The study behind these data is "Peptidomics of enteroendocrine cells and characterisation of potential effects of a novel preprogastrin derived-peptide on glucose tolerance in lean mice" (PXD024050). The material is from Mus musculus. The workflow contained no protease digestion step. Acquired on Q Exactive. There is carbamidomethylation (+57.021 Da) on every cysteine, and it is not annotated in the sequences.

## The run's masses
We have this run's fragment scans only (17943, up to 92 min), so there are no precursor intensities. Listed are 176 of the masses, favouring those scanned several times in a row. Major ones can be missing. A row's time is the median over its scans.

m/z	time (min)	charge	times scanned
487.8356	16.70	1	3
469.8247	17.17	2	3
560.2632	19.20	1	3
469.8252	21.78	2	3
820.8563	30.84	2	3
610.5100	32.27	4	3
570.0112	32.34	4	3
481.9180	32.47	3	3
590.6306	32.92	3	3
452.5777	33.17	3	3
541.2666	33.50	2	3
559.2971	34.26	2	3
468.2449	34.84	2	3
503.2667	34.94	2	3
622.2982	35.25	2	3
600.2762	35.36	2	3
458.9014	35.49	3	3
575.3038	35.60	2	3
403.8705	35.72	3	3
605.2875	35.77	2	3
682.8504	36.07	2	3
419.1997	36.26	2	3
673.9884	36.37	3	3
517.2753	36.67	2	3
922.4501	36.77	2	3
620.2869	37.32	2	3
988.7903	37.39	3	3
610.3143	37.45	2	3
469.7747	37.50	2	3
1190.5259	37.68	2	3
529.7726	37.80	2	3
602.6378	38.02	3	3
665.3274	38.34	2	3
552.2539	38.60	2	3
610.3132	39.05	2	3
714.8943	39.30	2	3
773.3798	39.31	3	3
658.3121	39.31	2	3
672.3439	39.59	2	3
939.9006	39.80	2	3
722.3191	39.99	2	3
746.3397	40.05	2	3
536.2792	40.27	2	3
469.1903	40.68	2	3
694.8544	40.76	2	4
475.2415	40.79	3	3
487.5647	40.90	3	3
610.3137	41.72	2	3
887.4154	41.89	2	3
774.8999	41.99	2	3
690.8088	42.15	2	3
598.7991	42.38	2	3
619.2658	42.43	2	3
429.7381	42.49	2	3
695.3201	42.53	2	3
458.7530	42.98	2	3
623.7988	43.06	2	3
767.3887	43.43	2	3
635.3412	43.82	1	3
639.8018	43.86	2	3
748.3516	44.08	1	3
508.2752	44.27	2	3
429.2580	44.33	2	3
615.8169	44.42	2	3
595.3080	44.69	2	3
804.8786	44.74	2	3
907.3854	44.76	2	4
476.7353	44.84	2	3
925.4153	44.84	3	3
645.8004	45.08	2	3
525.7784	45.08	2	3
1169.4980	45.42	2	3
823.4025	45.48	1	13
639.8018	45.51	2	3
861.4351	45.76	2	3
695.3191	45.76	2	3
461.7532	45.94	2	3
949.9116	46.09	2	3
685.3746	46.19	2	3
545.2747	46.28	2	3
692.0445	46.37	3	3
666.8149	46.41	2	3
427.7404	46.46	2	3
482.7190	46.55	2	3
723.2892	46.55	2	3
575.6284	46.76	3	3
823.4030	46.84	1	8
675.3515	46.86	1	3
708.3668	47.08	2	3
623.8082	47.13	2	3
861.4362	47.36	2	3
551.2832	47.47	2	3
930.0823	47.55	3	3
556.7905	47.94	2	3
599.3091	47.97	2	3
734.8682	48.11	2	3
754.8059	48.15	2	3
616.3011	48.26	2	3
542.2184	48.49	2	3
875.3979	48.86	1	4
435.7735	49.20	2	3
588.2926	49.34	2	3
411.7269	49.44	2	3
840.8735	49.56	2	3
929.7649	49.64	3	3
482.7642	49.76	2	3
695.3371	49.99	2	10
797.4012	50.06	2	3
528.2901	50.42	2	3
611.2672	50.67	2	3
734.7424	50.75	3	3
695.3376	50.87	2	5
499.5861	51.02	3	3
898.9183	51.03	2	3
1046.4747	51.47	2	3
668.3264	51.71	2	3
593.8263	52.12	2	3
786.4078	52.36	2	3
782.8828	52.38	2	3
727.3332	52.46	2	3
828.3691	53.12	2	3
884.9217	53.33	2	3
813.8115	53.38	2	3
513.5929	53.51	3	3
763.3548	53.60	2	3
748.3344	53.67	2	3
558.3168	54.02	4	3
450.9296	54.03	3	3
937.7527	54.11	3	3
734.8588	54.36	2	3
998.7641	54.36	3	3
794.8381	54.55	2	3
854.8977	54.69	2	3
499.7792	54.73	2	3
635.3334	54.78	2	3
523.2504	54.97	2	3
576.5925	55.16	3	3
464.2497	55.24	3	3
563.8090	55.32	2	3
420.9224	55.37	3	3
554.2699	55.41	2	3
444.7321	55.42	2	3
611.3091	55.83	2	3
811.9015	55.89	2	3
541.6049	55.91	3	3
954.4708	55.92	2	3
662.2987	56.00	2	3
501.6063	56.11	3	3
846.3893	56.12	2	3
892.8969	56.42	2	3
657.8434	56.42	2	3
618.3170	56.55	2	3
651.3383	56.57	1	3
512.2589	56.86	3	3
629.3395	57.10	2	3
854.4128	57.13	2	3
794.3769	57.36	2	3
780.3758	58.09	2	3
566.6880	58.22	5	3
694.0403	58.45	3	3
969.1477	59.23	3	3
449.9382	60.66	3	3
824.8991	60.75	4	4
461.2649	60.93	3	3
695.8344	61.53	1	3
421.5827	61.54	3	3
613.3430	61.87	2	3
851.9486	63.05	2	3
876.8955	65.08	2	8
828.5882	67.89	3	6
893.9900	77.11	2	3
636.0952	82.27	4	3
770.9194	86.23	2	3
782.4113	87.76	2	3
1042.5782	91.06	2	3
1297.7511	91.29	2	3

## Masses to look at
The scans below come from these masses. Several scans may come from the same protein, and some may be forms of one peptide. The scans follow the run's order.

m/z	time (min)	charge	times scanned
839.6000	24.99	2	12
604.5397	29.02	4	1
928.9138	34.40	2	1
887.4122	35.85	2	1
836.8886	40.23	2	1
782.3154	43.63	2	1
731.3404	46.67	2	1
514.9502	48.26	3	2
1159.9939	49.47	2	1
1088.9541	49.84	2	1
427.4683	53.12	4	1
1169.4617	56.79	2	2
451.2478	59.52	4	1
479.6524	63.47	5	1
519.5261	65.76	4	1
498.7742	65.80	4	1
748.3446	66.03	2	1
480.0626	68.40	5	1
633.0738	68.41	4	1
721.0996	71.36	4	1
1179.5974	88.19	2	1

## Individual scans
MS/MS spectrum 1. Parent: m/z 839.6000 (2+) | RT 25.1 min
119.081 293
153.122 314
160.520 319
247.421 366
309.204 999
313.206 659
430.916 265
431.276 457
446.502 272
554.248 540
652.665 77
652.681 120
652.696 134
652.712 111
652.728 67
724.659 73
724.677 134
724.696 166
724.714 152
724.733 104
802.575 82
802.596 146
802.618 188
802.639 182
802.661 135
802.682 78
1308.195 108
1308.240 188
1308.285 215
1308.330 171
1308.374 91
Rank 1: no reliable match

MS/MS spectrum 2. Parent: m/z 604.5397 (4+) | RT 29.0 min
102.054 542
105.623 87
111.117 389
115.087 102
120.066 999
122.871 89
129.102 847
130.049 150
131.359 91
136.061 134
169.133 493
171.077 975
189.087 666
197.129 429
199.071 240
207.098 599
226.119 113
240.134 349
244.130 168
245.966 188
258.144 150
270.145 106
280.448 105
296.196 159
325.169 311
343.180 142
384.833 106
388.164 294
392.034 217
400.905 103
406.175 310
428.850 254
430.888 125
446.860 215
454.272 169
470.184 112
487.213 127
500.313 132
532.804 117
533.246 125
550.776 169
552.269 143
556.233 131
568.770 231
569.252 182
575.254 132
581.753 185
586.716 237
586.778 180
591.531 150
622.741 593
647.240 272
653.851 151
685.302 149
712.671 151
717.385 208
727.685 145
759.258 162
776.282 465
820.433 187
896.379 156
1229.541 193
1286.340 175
Rank 1: KDENCEPVEKPEDKSQPVVST
Confidence: high, 90%
Could also be: n/a
Peaks accounted for: 120.066: y1 | 189.087: y2-H2O | 207.098: y2 | 102.054: y1-H2O | 776.282: b6 | 647.240: b5 | 717.385: y7 | 1229.541: b10 | 820.433: y15++ | 244.130: b2 | 759.258: b6-NH3 | 296.196: int. PVV | 487.213: b4 | 226.119: b2-H2O | 470.184: b4-NH3

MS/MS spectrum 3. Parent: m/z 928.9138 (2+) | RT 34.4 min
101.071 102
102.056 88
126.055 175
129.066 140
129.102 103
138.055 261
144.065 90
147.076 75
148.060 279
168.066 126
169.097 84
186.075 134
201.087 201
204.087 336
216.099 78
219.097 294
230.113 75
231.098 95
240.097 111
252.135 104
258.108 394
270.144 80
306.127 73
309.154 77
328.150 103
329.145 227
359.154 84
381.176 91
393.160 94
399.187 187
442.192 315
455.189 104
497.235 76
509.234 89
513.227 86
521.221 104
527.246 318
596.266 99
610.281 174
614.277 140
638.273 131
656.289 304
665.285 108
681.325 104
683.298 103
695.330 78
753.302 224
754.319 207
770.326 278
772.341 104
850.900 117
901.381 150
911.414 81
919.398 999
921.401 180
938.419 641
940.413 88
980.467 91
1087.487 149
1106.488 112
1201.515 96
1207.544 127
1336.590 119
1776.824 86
Rank 1: AGEAPTENPAPATEQSSAE
Confidence: very high, 99%
Could also be: n/a
Peaks accounted for: 919.398: y9 | 938.419: b10 | 258.108: b3 | 527.246: b6 | 442.192: int. PTEN | 656.289: b7 | 219.097: y2 | 148.060: y1 | 770.326: b8 | 329.145: b4 | 753.302: b8-NH3 | 201.087: y2-H2O | 399.187: int. EAPT | 921.401: b10-NH3 | 610.281: int. PTENPA | 901.381: y9-H2O | 1087.487: y11 | 614.277: int. PATEQS | 129.066: b2 | 638.273: b7-H2O | 1207.544: b13 | 1336.590: b14 | 240.097: b3-H2O | 521.221: y5 | 252.135: int. APT-H2O | 328.150: int. PTE | 101.071: a2 | 1201.515: y12 | 231.098: int. TE | 393.160: y4 | 509.234: b6-H2O | 102.056: imm(E) | 359.154: int. TEQ | 169.097: int. AP | 270.144: int. APT | 216.099: int. QS | 230.113: a3 | 306.127: y3

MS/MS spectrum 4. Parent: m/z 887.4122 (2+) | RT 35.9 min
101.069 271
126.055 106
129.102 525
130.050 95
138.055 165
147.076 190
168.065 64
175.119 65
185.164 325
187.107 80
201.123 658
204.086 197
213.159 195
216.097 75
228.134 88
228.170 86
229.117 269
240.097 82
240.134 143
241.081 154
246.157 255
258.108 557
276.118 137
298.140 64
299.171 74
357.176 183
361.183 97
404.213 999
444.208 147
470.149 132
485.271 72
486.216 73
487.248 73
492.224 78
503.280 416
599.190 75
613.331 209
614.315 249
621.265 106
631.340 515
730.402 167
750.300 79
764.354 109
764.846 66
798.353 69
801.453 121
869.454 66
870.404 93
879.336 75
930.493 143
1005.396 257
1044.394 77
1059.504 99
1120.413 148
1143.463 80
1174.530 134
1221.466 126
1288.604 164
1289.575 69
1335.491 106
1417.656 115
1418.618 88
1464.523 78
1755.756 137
Rank 1: DIQENDEEAVQVKEQ
Confidence: very high, 99%
Could also be: n/a
Peaks accounted for: 404.213: y3 | 201.123: a2 | 258.108: y2-H2O | 631.340: y5 | 503.280: y4 | 101.069: imm(Q) | 229.117: b2 | 614.315: y5-NH3 | 613.331: y5-H2O | 147.076: y1 | 357.176: b3 | 730.402: y6 | 1288.604: y11 | 930.493: y8 | 276.118: y2 | 801.453: y7 | 1417.656: y12 | 764.354: y13-H2O++ | 130.050: y1-NH3 | 228.134: int. VQ | 228.170: int. VK | 1143.463: b10 | 1044.394: b9 | 299.171: int. AVQ | 486.216: b4 | 485.271: y4-H2O | 764.846: y13-NH3++

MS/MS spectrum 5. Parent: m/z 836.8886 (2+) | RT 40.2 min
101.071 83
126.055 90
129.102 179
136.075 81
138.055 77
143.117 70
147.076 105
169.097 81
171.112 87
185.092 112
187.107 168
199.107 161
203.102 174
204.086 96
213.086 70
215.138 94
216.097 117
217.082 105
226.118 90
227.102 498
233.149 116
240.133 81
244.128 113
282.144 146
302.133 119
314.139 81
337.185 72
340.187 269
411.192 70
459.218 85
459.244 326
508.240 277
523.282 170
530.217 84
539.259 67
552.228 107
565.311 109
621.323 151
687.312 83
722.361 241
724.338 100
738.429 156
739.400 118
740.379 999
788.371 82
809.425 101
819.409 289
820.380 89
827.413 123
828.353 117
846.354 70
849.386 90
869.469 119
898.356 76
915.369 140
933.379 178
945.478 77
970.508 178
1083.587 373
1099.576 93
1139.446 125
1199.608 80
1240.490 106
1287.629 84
Rank 1: TDGQQTSQSPPSPELT
Confidence: high, 90%
Could also be: n/a
Peaks accounted for: 740.379: y7 | 459.244: y4 | 508.240: int. PPSPE | 340.187: int. PEL | 722.361: y7-H2O | 933.379: b9 | 621.323: int. PPSPEL | 282.144: int. SPP | 915.369: b9-H2O | 827.413: y8 | 828.353: b8-H2O | 233.149: y2 | 217.082: b2 | 215.138: y2-H2O | 530.217: b5 | 101.071: imm(Q) | 846.354: b8

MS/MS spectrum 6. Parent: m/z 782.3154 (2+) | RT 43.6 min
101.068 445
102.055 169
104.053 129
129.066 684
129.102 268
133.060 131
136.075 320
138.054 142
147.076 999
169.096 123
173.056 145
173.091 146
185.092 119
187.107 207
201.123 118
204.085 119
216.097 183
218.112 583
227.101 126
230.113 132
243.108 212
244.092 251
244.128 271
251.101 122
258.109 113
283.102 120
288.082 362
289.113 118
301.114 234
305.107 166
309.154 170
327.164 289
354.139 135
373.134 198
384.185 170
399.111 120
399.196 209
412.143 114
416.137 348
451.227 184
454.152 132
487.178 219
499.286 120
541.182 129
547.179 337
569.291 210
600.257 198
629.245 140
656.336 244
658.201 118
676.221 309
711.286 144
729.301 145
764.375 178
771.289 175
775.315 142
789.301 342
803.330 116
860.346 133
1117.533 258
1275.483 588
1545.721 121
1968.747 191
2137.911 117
Rank 1: DGDQMELGEENGAAGA
Confidence: very high, 99%
Could also be: n/a
Peaks accounted for: 147.076: y2 | 129.066: y2-H2O | 1275.483: b12 | 218.112: y3 | 288.082: b3 | 416.137: b4 | 789.301: b7 | 547.179: b5 | 676.221: b6 | 301.114: int. GDQ | 243.108: int. NGA | 373.134: int. EEN | 771.289: b7-H2O | 102.055: imm(E) | 173.056: b2 | 775.315: y9 | 104.053: imm(M) | 399.111: b4-NH3 | 658.201: b6-H2O

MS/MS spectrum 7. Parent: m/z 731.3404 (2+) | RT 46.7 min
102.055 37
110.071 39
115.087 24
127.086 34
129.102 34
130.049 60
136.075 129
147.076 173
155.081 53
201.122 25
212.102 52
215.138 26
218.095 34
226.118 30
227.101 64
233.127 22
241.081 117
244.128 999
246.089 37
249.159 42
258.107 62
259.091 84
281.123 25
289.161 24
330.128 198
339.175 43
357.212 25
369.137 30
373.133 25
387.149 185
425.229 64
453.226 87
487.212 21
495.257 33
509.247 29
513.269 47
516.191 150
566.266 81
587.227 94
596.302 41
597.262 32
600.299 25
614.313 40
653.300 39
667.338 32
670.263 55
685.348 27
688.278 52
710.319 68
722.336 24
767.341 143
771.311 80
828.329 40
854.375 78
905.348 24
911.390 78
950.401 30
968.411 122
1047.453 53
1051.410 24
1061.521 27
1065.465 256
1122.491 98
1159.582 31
Rank 1: [+42.0106]-SEAGEATTGGTTLPQ
Confidence: very high, 99%
Could also be: n/a
Peaks accounted for: 244.128: y2 | 330.128: b3 | 387.149: b4 | 147.076: y1 | 516.191: b5 | 241.081: b2-H2O | 587.227: b6 | 259.091: b2 | 771.311: b8-H2O | 227.101: y2-NH3 | 258.107: int. EAG | 130.049: b1 | 670.263: b7-H2O | 688.278: b7 | 828.329: b9-H2O | 102.055: a1 | 226.118: y2-H2O | 369.137: b4-H2O | 215.138: int. TL | 357.212: y3 | 722.336: parent-H2O++

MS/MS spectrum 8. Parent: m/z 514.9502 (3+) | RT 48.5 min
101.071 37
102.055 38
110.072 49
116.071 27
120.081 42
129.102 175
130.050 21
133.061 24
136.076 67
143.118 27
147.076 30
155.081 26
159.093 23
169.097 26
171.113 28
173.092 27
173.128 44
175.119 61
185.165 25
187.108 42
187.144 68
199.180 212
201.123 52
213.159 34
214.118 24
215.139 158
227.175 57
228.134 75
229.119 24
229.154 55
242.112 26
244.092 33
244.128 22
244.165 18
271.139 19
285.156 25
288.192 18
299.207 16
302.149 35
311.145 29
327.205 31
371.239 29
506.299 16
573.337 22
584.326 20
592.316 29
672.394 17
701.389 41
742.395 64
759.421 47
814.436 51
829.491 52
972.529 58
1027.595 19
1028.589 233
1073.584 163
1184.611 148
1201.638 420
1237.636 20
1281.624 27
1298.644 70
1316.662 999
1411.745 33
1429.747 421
Rank 1: ILDQTNVSAAAQRR
Confidence: very high, 99%
Could also be: n/a
Peaks accounted for: 1316.662: y12 | 1429.747: y13 | 1201.638: y11 | 199.180: a2 | 1073.584: y10 | 1184.611: y11-NH3 | 1298.644: y12-H2O | 742.395: y7-NH3 | 175.119: y1 | 972.529: y9 | 227.175: b2 | 201.123: int. LD-CO | 759.421: y7 | 187.108: int. VS | 101.071: imm(Q) | 244.092: int. DQ | 1411.745: y13-H2O | 592.316: y11-H2O++ | 169.097: int. VS-H2O | 214.118: int. NV | 229.119: int. LD | 584.326: y5-NH3 | 271.139: int. AAQ | 672.394: y6

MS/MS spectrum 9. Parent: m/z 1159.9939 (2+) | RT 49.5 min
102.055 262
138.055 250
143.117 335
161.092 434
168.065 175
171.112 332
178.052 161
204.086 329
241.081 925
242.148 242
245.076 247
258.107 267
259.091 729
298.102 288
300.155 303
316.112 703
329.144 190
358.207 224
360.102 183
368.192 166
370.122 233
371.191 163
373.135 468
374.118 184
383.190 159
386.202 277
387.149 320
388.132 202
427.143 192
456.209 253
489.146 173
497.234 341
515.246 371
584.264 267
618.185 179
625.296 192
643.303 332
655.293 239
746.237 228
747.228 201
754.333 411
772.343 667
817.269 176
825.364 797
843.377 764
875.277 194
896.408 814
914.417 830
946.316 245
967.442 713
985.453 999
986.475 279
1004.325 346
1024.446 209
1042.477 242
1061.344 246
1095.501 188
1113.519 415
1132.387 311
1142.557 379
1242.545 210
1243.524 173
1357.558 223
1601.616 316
Rank 1: SGAGLEQEAAAGAEDDEEEEGIAA
Confidence: high, 90%
Could also be: n/a
Peaks accounted for: 985.453: b11 | 241.081: int. EE-H2O | 914.417: b10 | 896.408: b10-H2O | 825.364: b9-H2O | 843.377: b9 | 259.091: int. EE | 967.442: b11-H2O | 316.112: int. AED | 772.343: b8 | 373.135: int. GAED | 161.092: y2 | 1113.519: b13 | 754.333: b8-H2O | 515.246: b6 | 497.234: b6-H2O | 143.117: int. GL-CO | 171.112: int. GL | 643.303: b7 | 387.149: int. EQE | 300.155: int. GLE | 298.102: int. AED-H2O | 386.202: b5 | 258.107: int. EQ | 102.055: imm(E) | 245.076: int. ED | 242.148: int. AGL | 1042.477: b12 | 370.122: int. EEE-H2O | 358.207: a5 | 1242.545: b14 | 388.132: int. EEE | 625.296: b7-H2O | 329.144: int. QEA | 1095.501: b13-H2O | 374.118: int. DEE | 360.102: int. EDD | 489.146: int. EDDE | 368.192: b5-H2O | 371.191: int. LEQ

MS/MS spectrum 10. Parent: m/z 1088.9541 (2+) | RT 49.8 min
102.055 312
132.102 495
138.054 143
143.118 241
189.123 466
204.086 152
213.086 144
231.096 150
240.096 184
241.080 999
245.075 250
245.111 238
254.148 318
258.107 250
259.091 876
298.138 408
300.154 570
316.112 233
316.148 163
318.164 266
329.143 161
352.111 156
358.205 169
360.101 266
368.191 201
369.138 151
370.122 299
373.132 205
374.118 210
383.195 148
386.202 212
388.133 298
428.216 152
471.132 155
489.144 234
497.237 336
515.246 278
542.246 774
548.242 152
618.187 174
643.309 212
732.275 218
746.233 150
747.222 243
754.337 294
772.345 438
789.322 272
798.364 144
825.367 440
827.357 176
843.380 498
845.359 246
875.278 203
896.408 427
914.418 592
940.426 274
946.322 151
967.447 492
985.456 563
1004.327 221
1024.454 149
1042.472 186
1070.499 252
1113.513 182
Against scan 9, the neutral mass is about 142.08 Da lighter. The peaks in common include scan 9's b5, b6, b8, b9, b10, b11, b12 and b13.
Rank 1: SGAGLEQEAAAGAEDDEEEEGI
Confidence: very high, 99%
Could also be: n/a
Peaks accounted for: 914.418: b10 | 300.154: y3-H2O | 985.456: b11 | 843.380: b9 | 132.102: y1 | 967.447: b11-H2O | 189.123: y2 | 825.367: b9-H2O | 772.345: b8 | 896.408: b10-H2O | 497.237: b6-H2O | 102.055: imm(E) | 370.122: int. EEE-H2O | 388.133: int. EEE | 754.337: b8-H2O | 515.246: b6 | 360.101: int. EDD | 318.164: y3 | 258.107: int. GAE | 489.144: int. EDDE | 316.112: int. AED | 386.202: b5 | 374.118: int. DEE | 373.132: int. GAED | 368.191: b5-H2O | 1042.472: b12 | 240.096: int. GAE-H2O | 1113.513: b13 | 358.205: a5 | 329.143: int. QEA | 428.216: int. GLEQ

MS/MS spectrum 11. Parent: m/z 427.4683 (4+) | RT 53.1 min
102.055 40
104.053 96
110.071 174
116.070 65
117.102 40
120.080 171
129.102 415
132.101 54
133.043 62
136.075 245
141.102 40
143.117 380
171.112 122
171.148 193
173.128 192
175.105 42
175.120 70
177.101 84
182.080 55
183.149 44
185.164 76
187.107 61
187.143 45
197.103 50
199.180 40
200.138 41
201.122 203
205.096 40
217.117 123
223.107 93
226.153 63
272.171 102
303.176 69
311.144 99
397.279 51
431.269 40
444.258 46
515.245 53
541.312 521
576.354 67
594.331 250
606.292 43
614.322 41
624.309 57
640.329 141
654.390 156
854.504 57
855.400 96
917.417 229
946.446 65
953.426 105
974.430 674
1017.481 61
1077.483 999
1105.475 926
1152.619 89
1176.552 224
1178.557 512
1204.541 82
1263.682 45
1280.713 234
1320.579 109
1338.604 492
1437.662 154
Rank 1: AVVVCPKDEDYKQR
Confidence: very high, 99%
Could also be: n/a
Peaks accounted for: 1178.557: y9 | 1338.604: y10 | 143.117: a2 | 594.331: y4 | 136.075: imm(Y) | 1437.662: y11 | 171.112: b2 | 1320.579: y10-H2O | 953.426: y7 | 175.120: y1 | 303.176: y2 | 133.043: imm(C(cam)) | 431.269: y3 | 102.055: imm(E)

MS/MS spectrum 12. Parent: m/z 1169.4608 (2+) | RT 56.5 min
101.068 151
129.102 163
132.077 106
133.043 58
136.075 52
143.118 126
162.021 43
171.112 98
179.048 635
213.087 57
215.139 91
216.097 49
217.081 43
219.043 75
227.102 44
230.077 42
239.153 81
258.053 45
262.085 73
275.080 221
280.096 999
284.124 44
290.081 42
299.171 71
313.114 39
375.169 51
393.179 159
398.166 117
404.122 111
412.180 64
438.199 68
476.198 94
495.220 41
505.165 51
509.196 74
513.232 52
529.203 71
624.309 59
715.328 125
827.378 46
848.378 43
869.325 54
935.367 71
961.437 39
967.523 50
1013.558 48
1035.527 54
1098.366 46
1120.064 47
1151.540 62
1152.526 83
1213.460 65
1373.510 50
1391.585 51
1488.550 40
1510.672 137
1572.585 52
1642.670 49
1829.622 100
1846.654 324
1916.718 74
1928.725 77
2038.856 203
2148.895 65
Rank 1: NCETEDYGEKFDENDVITC
Confidence: very high, 99%
Could also be: n/a
Peaks accounted for: 280.096: y2 | 179.048: y1 | 1846.654: b15 | 275.080: b2 | 393.179: y3 | 404.122: b3 | 1829.622: b15-NH3 | 215.139: int. IT | 262.085: y2-H2O | 133.043: imm(C(cam)) | 136.075: imm(Y) | 505.165: b4 | 375.169: y3-H2O | 1098.366: b9 | 258.053: b2-NH3 | 290.081: int. CE | 230.077: int. ND | 1488.550: b12

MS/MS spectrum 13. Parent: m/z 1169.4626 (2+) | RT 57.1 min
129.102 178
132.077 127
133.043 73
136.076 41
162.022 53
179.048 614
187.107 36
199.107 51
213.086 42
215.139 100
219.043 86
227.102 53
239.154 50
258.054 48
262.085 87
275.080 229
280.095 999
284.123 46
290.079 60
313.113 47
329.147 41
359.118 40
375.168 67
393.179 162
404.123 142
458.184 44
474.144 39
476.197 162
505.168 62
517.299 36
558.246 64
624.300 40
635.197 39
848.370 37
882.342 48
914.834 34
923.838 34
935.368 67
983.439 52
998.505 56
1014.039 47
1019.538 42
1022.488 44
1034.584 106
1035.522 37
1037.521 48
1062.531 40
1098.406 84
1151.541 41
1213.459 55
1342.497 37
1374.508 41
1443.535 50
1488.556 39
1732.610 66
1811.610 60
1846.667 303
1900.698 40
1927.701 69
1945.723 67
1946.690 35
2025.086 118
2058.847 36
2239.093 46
Same precursor as scan 12. The peaks in common include scan 12's b2, b3, b4, b12, b15, y1, y2 and y3.
Rank 1: NCETEDYGEKFDENDVITC
Confidence: high, 90%
Could also be: n/a
Peaks accounted for: 280.095: y2 | 179.048: y1 | 1846.667: b15 | 275.080: b2 | 393.179: y3 | 404.123: b3 | 215.139: int. IT | 262.085: y2-H2O | 133.043: imm(C(cam)) | 375.168: y3-H2O | 1945.723: b16 | 505.168: b4 | 290.079: int. CE | 258.054: b2-NH3 | 458.184: int. ENDV | 136.076: imm(Y) | 329.147: int. NDV | 359.118: int. DEN | 474.144: int. DEND | 1488.556: b12 | 923.838: b15++ | 914.834: b15-H2O++

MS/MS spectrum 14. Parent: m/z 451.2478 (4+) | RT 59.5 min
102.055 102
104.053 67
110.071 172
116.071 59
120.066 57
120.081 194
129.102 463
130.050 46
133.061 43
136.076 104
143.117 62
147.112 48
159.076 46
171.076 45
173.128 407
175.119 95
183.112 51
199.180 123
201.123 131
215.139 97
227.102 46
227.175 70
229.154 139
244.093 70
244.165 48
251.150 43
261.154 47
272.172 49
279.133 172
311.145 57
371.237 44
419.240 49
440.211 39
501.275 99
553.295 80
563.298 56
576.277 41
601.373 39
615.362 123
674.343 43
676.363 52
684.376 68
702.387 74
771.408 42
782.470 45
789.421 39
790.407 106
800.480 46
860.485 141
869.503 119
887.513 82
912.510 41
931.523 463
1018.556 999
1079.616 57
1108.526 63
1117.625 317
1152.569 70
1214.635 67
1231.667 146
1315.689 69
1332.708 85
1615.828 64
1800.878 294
Compared with scan 8, the neutral mass is about 259.13 Da heavier. Recurring here: scan 8's b2. Moved by the same mass: scan 8's y6 to 931.523 (y8 here), y7 to 1018.556 (y9 here), y9 to 1231.667 (y11 here), y10 to 1332.708 (y12 here).
Rank 1: ILDQTNVSAAAQRRKM
Confidence: high, 90%
Could also be: n/a
Peaks accounted for: 1018.556: y9 | 931.523: y8 | 1117.625: y10 | 1231.667: y11 | 860.485: y7 | 199.180: a2 | 1332.708: y12 | 553.295: b5-H2O | 227.175: b2 | 1315.689: y12-NH3 | 1214.635: y11-NH3 | 104.053: imm(M)

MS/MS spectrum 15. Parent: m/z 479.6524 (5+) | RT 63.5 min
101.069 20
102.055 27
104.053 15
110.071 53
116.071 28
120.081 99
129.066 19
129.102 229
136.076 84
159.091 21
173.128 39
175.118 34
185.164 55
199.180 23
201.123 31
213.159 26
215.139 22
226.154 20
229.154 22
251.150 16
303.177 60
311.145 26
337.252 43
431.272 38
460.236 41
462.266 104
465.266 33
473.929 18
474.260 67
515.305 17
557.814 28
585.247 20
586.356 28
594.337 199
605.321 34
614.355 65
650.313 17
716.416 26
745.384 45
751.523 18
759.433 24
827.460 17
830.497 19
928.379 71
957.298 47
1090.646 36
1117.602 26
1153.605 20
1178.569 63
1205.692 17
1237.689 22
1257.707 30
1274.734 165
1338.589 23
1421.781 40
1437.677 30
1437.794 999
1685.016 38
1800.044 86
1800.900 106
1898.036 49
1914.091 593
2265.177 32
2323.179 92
Relative to scan 11, this peptide measures about 687.38 Da heavier. The peaks in common include that scan's y1, y2, y3, y4, y9, y10 and y11.
Rank 1: AGFQRKAVVVCPKDEDYKQR
Confidence: very high, 99%
Could also be: n/a
Peaks accounted for: 594.337: y4 | 1800.900: b16 | 120.081: imm(F) | 2323.179: y19 | 136.076: imm(Y) | 1178.569: y9 | 303.177: y2 | 431.272: y3 | 175.118: y1 | 1437.677: y11 | 102.055: imm(E) | 759.433: b7 | 1338.589: y10 | 1153.605: y19-NH3++ | 129.066: b2

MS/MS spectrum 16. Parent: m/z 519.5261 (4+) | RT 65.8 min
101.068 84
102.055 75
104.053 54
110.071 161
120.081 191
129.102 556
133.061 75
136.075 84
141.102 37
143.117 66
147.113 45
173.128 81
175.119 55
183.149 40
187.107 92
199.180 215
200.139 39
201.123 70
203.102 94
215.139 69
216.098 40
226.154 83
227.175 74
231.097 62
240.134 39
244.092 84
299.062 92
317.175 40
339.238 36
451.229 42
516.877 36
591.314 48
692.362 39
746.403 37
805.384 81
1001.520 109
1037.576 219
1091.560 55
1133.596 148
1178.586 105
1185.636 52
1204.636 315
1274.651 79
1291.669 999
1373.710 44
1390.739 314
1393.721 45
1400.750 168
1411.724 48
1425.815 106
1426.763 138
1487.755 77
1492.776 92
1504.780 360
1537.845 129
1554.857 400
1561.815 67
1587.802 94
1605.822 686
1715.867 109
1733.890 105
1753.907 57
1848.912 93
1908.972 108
Compared with scan 14, this peptide measures about 273.11 Da heavier. The peaks in common include scan 14's b2. Shifted by that mass: scan 14's y7 to 1133.596 (y9 here), y8 to 1204.636 (y10 here), y9 to 1291.669 (y11 here), y10 to 1390.739 (y12 here), y11 to 1504.780 (y13 here).
Rank 1: ILDQTNVSAAAQRRKMCL
Confidence: high, 90%
Could also be: n/a
Peaks accounted for: 1291.669: y11 | 1605.822: y14 | 1504.780: y13 | 1204.636: y10 | 1390.739: y12 | 199.180: a2 | 1133.596: y9 | 1715.867: y15-H2O | 1733.890: y15 | 1848.912: y16 | 187.107: int. VS | 244.092: int. DQ | 1274.651: y11-NH3 | 1487.755: y13-NH3 | 227.175: b2 | 104.053: imm(M) | 1373.710: y12-NH3 | 216.098: int. TN | 692.362: parent+++

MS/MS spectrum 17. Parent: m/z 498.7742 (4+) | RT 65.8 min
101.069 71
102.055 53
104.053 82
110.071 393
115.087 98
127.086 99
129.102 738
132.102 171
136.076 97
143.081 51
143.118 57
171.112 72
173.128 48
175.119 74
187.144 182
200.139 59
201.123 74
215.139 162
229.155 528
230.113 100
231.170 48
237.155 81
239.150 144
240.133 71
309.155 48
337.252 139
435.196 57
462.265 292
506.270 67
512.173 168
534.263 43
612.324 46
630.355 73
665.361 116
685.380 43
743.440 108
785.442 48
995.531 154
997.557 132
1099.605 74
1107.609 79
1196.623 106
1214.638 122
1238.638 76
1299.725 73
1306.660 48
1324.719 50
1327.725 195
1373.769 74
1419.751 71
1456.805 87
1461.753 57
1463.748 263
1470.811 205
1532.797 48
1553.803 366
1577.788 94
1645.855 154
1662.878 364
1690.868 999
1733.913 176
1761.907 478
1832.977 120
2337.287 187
Rank 1: TQKKAEVEGKDLPEHAVL
Confidence: very high, 99%
Could also be: n/a
Peaks accounted for: 1690.868: b15 | 1761.907: b16 | 110.071: imm(H) | 1553.803: b14 | 1662.878: a15 | 1327.725: b12 | 1733.913: a16 | 132.102: y1 | 1214.638: b11 | 665.361: y6 | 1196.623: b11-H2O | 230.113: b2 | 1099.605: b10 | 1299.725: a12 | 435.196: int. PEHA | 102.055: imm(E) | 231.170: y2 | 785.442: b7 | 534.263: int. PEHAV

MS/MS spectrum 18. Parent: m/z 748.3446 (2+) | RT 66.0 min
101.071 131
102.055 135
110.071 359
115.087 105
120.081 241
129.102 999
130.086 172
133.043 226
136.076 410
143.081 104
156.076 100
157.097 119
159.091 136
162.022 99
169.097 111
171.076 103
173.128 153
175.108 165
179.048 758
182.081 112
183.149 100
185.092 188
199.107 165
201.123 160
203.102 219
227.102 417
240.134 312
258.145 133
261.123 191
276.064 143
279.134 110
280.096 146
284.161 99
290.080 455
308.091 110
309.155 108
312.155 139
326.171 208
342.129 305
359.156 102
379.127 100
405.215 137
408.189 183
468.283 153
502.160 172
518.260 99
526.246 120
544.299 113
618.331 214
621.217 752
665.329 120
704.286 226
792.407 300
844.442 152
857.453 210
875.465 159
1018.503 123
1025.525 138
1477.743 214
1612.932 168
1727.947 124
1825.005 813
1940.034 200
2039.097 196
Rank 1: MKGNFTLPEVAEC
Confidence: high, 90%
Could also be: n/a
Peaks accounted for: 179.048: y1 | 290.080: y2-H2O | 792.407: b7 | 120.081: imm(F) | 704.286: y6 | 133.043: imm(C(cam)) | 102.055: imm(E) | 1018.503: b9 | 308.091: y2 | 379.127: y3
Likely interfering peptide: EKPYFPIPEDCT, charge 2, m/z 748.34; its peaks: 258.145: b2 | 280.096: y2 | 518.260: b4 | 621.217: y5 | 665.329: b5 | 875.465: b7

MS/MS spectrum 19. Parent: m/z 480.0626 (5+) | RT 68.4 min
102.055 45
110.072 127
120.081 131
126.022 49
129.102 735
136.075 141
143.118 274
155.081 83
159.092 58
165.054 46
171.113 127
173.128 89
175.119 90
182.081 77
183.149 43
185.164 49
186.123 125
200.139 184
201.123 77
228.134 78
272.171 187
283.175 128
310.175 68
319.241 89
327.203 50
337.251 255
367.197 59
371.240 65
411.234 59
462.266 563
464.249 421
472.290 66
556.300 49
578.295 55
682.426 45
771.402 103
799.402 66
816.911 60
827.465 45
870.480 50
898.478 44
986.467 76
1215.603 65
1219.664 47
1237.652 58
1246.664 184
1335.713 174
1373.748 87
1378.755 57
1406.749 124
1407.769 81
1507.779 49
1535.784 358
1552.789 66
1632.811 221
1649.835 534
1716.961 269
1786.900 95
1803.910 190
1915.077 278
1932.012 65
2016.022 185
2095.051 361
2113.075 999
Rank 1: IGLPGAGKTTWVTKHAAENPGKY
Confidence: high, 90%
Could also be: n/a
Peaks accounted for: 2113.075: y20 | 464.249: y4 | 2095.051: y20-H2O | 143.118: a2 | 2016.022: y19 | 136.075: imm(Y) | 283.175: int. PGK | 110.072: imm(H) | 171.113: b2 | 182.081: y1 | 986.467: y9 | 310.175: y2 | 1215.603: y11 | 411.234: int. PGAGK | 367.197: y3 | 159.092: imm(W) | 578.295: y5 | 102.055: imm(E)

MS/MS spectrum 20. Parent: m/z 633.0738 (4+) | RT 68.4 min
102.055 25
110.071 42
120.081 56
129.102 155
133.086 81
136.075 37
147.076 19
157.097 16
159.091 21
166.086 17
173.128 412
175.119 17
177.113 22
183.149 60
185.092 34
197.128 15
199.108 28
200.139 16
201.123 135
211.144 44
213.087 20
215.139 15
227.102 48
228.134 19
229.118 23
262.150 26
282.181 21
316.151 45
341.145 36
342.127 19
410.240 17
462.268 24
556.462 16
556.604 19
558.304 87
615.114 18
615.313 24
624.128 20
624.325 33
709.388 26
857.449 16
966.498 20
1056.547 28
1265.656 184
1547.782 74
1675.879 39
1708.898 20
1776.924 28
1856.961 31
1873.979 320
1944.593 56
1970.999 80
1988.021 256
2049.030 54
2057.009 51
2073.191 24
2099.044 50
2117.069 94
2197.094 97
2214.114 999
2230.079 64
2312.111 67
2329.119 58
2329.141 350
Rank 1: SLDPENPTKSCKSRGSNLRVHF
Confidence: high, 90%
Could also be: n/a
Peaks accounted for: 2214.114: y19 | 173.128: a2 | 2329.141: y20 | 1873.979: y16 | 1988.021: y17 | 201.123: b2 | 2197.094: y19-NH3 | 2117.069: y18 | 1970.999: y17-NH3 | 1547.782: y13 | 2312.111: y20-NH3 | 120.081: imm(F) | 2099.044: y18-H2O | 227.102: int. PE | 316.151: b3 | 110.071: imm(H) | 1675.879: y14 | 341.145: int. PEN | 185.092: int. DP-CO | 1856.961: y16-NH3 | 199.108: int. PT | 1776.924: y15 | 102.055: imm(E) | 229.118: int. LD | 213.087: int. DP | 228.134: int. NL | 342.127: int. DPE | 166.086: y1 | 200.139: int. NL-CO

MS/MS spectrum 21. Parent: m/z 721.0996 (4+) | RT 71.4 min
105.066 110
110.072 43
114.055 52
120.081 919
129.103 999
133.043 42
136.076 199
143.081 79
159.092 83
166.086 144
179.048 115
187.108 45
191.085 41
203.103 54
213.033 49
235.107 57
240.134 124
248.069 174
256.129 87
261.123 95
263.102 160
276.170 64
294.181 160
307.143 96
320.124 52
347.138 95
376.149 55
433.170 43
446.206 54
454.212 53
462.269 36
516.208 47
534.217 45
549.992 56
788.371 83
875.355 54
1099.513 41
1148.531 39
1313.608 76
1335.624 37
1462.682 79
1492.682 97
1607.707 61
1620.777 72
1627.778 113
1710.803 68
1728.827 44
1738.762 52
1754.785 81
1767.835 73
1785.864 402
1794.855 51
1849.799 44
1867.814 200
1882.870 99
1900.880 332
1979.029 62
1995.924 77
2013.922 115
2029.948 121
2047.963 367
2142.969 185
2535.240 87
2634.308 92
Rank 1: SCVVVKDYGKESQAKDVIEEYFKC
Confidence: high, 90%
Could also be: n/a
Peaks accounted for: 120.081: imm(F) | 136.076: imm(Y) | 248.069: b2 | 179.048: y1 | 307.143: y2 | 347.138: b3 | 2634.308: y22 | 2535.240: y21 | 1313.608: y10-NH3 | 875.355: y6 | 446.206: b4 | 454.212: y3 | 1794.855: b16 | 133.043: imm(C(cam)) | 1335.624: b12-NH3

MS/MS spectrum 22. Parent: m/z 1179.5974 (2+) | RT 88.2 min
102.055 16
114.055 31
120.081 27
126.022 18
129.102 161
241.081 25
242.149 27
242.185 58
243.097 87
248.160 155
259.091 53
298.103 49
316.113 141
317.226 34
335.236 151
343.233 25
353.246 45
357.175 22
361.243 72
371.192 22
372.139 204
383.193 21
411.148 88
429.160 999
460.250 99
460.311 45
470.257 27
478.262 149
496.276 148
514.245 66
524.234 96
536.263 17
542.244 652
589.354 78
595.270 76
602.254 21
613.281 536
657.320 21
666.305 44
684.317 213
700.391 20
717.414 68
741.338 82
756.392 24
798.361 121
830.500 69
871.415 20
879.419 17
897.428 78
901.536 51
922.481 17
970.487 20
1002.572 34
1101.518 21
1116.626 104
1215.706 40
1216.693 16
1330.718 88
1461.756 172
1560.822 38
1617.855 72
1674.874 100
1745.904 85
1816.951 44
Rank 1: [+42.0106]-AEEGIAAGGVMDVNTALQEVLKT
Confidence: very high, 99%
Could also be: n/a
Peaks accounted for: 429.160: b4 | 542.244: b5 | 613.281: b6 | 684.317: b7 | 372.139: b3 | 1461.756: y13 | 248.160: y2 | 316.113: int. EEG | 798.361: b9 | 1116.626: y10 | 1674.874: y16 | 524.234: b5-H2O | 1330.718: y12 | 411.148: b4-H2O | 243.097: b2 | 1745.904: y17 | 741.338: b8 | 897.428: b10 | 589.354: y5 | 595.270: b6-H2O | 1617.855: y15 | 361.243: y3 | 830.500: y7 | 717.414: y6 | 242.185: int. LK | 259.091: int. EE | 901.536: y8 | 298.103: int. EEG-H2O | 460.311: y4 | 1816.951: y18 | 666.305: b7-H2O | 1560.822: y14 | 1002.572: y9 | 114.055: b1 | 242.149: int. LQ | 470.257: int. LQEV | 343.233: y3-H2O | 241.081: int. EE-H2O | 357.175: int. QEV | 371.192: int. LQE | 700.391: y6-NH3 | 879.419: b10-H2O | 102.055: y1-H2O

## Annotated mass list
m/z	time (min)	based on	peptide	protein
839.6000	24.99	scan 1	unknown	-
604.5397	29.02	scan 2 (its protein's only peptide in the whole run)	KDENCEPVEKPEDKSQPVVST	Fam114a2 (rests on one peptide)
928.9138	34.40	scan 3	AGEAPTENPAPATEQSSAE	Ybx3
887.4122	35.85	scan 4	DIQENDEEAVQVKEQ	Psmd11
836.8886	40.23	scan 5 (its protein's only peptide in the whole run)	TDGQQTSQSPPSPELT	Hsph1 (rests on one peptide)
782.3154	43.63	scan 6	DGDQMELGEENGAAGA	Hnrnpu
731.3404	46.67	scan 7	[+42.0106]-SEAGEATTGGTTLPQ	Ybx3
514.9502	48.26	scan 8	ILDQTNVSAAAQRR	Hnrnpu
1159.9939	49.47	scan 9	SGAGLEQEAAAGAEDDEEEEGIAA	Hnrnpu
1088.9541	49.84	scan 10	SGAGLEQEAAAGAEDDEEEEGI	Hnrnpu
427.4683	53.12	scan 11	AVVVCPKDEDYKQR	Hnrnpu
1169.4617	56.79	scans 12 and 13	NCETEDYGEKFDENDVITC	Hnrnpu
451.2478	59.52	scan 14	ILDQTNVSAAAQRRKM	Hnrnpu
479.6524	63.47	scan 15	AGFQRKAVVVCPKDEDYKQR	Hnrnpu
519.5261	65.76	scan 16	ILDQTNVSAAAQRRKMCL	Hnrnpu
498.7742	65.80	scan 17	TQKKAEVEGKDLPEHAVL	Hnrnpu
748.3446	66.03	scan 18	MKGNFTLPEVAEC	Hnrnpu
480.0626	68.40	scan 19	IGLPGAGKTTWVTKHAAENPGKY	Hnrnpu
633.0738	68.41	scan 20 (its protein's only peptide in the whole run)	SLDPENPTKSCKSRGSNLRVHF	Rpl17 (rests on one peptide)
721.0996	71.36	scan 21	SCVVVKDYGKESQAKDVIEEYFKC	Rps12
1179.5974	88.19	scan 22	[+42.0106]-AEEGIAAGGVMDVNTALQEVLKT	Rps12

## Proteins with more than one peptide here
- Scans 3 and 7: 2 peptides of Y-box-binding protein 3 (Ybx3, Q9JKB3). These scans cover residues 2-16 and 343-361 of its 361 residues.
- Scans 6, 8, 9, 10, 11, 12, 13, 14, 15, 16, 17, 18 and 19: 12 peptides of Heterogeneous nuclear ribonucleoprotein U (Hnrnpu, Q8VEK3). These scans cover residues 69-92, 94-109, 366-384, 479-501, 554-571, 573-610 and 612-624 of its 800 residues.
- Scans 21 and 22: 2 peptides of Small ribosomal subunit protein eS12 (Rps12, P63323). These scans cover residues 2-24 and 107-130 of its 132 residues.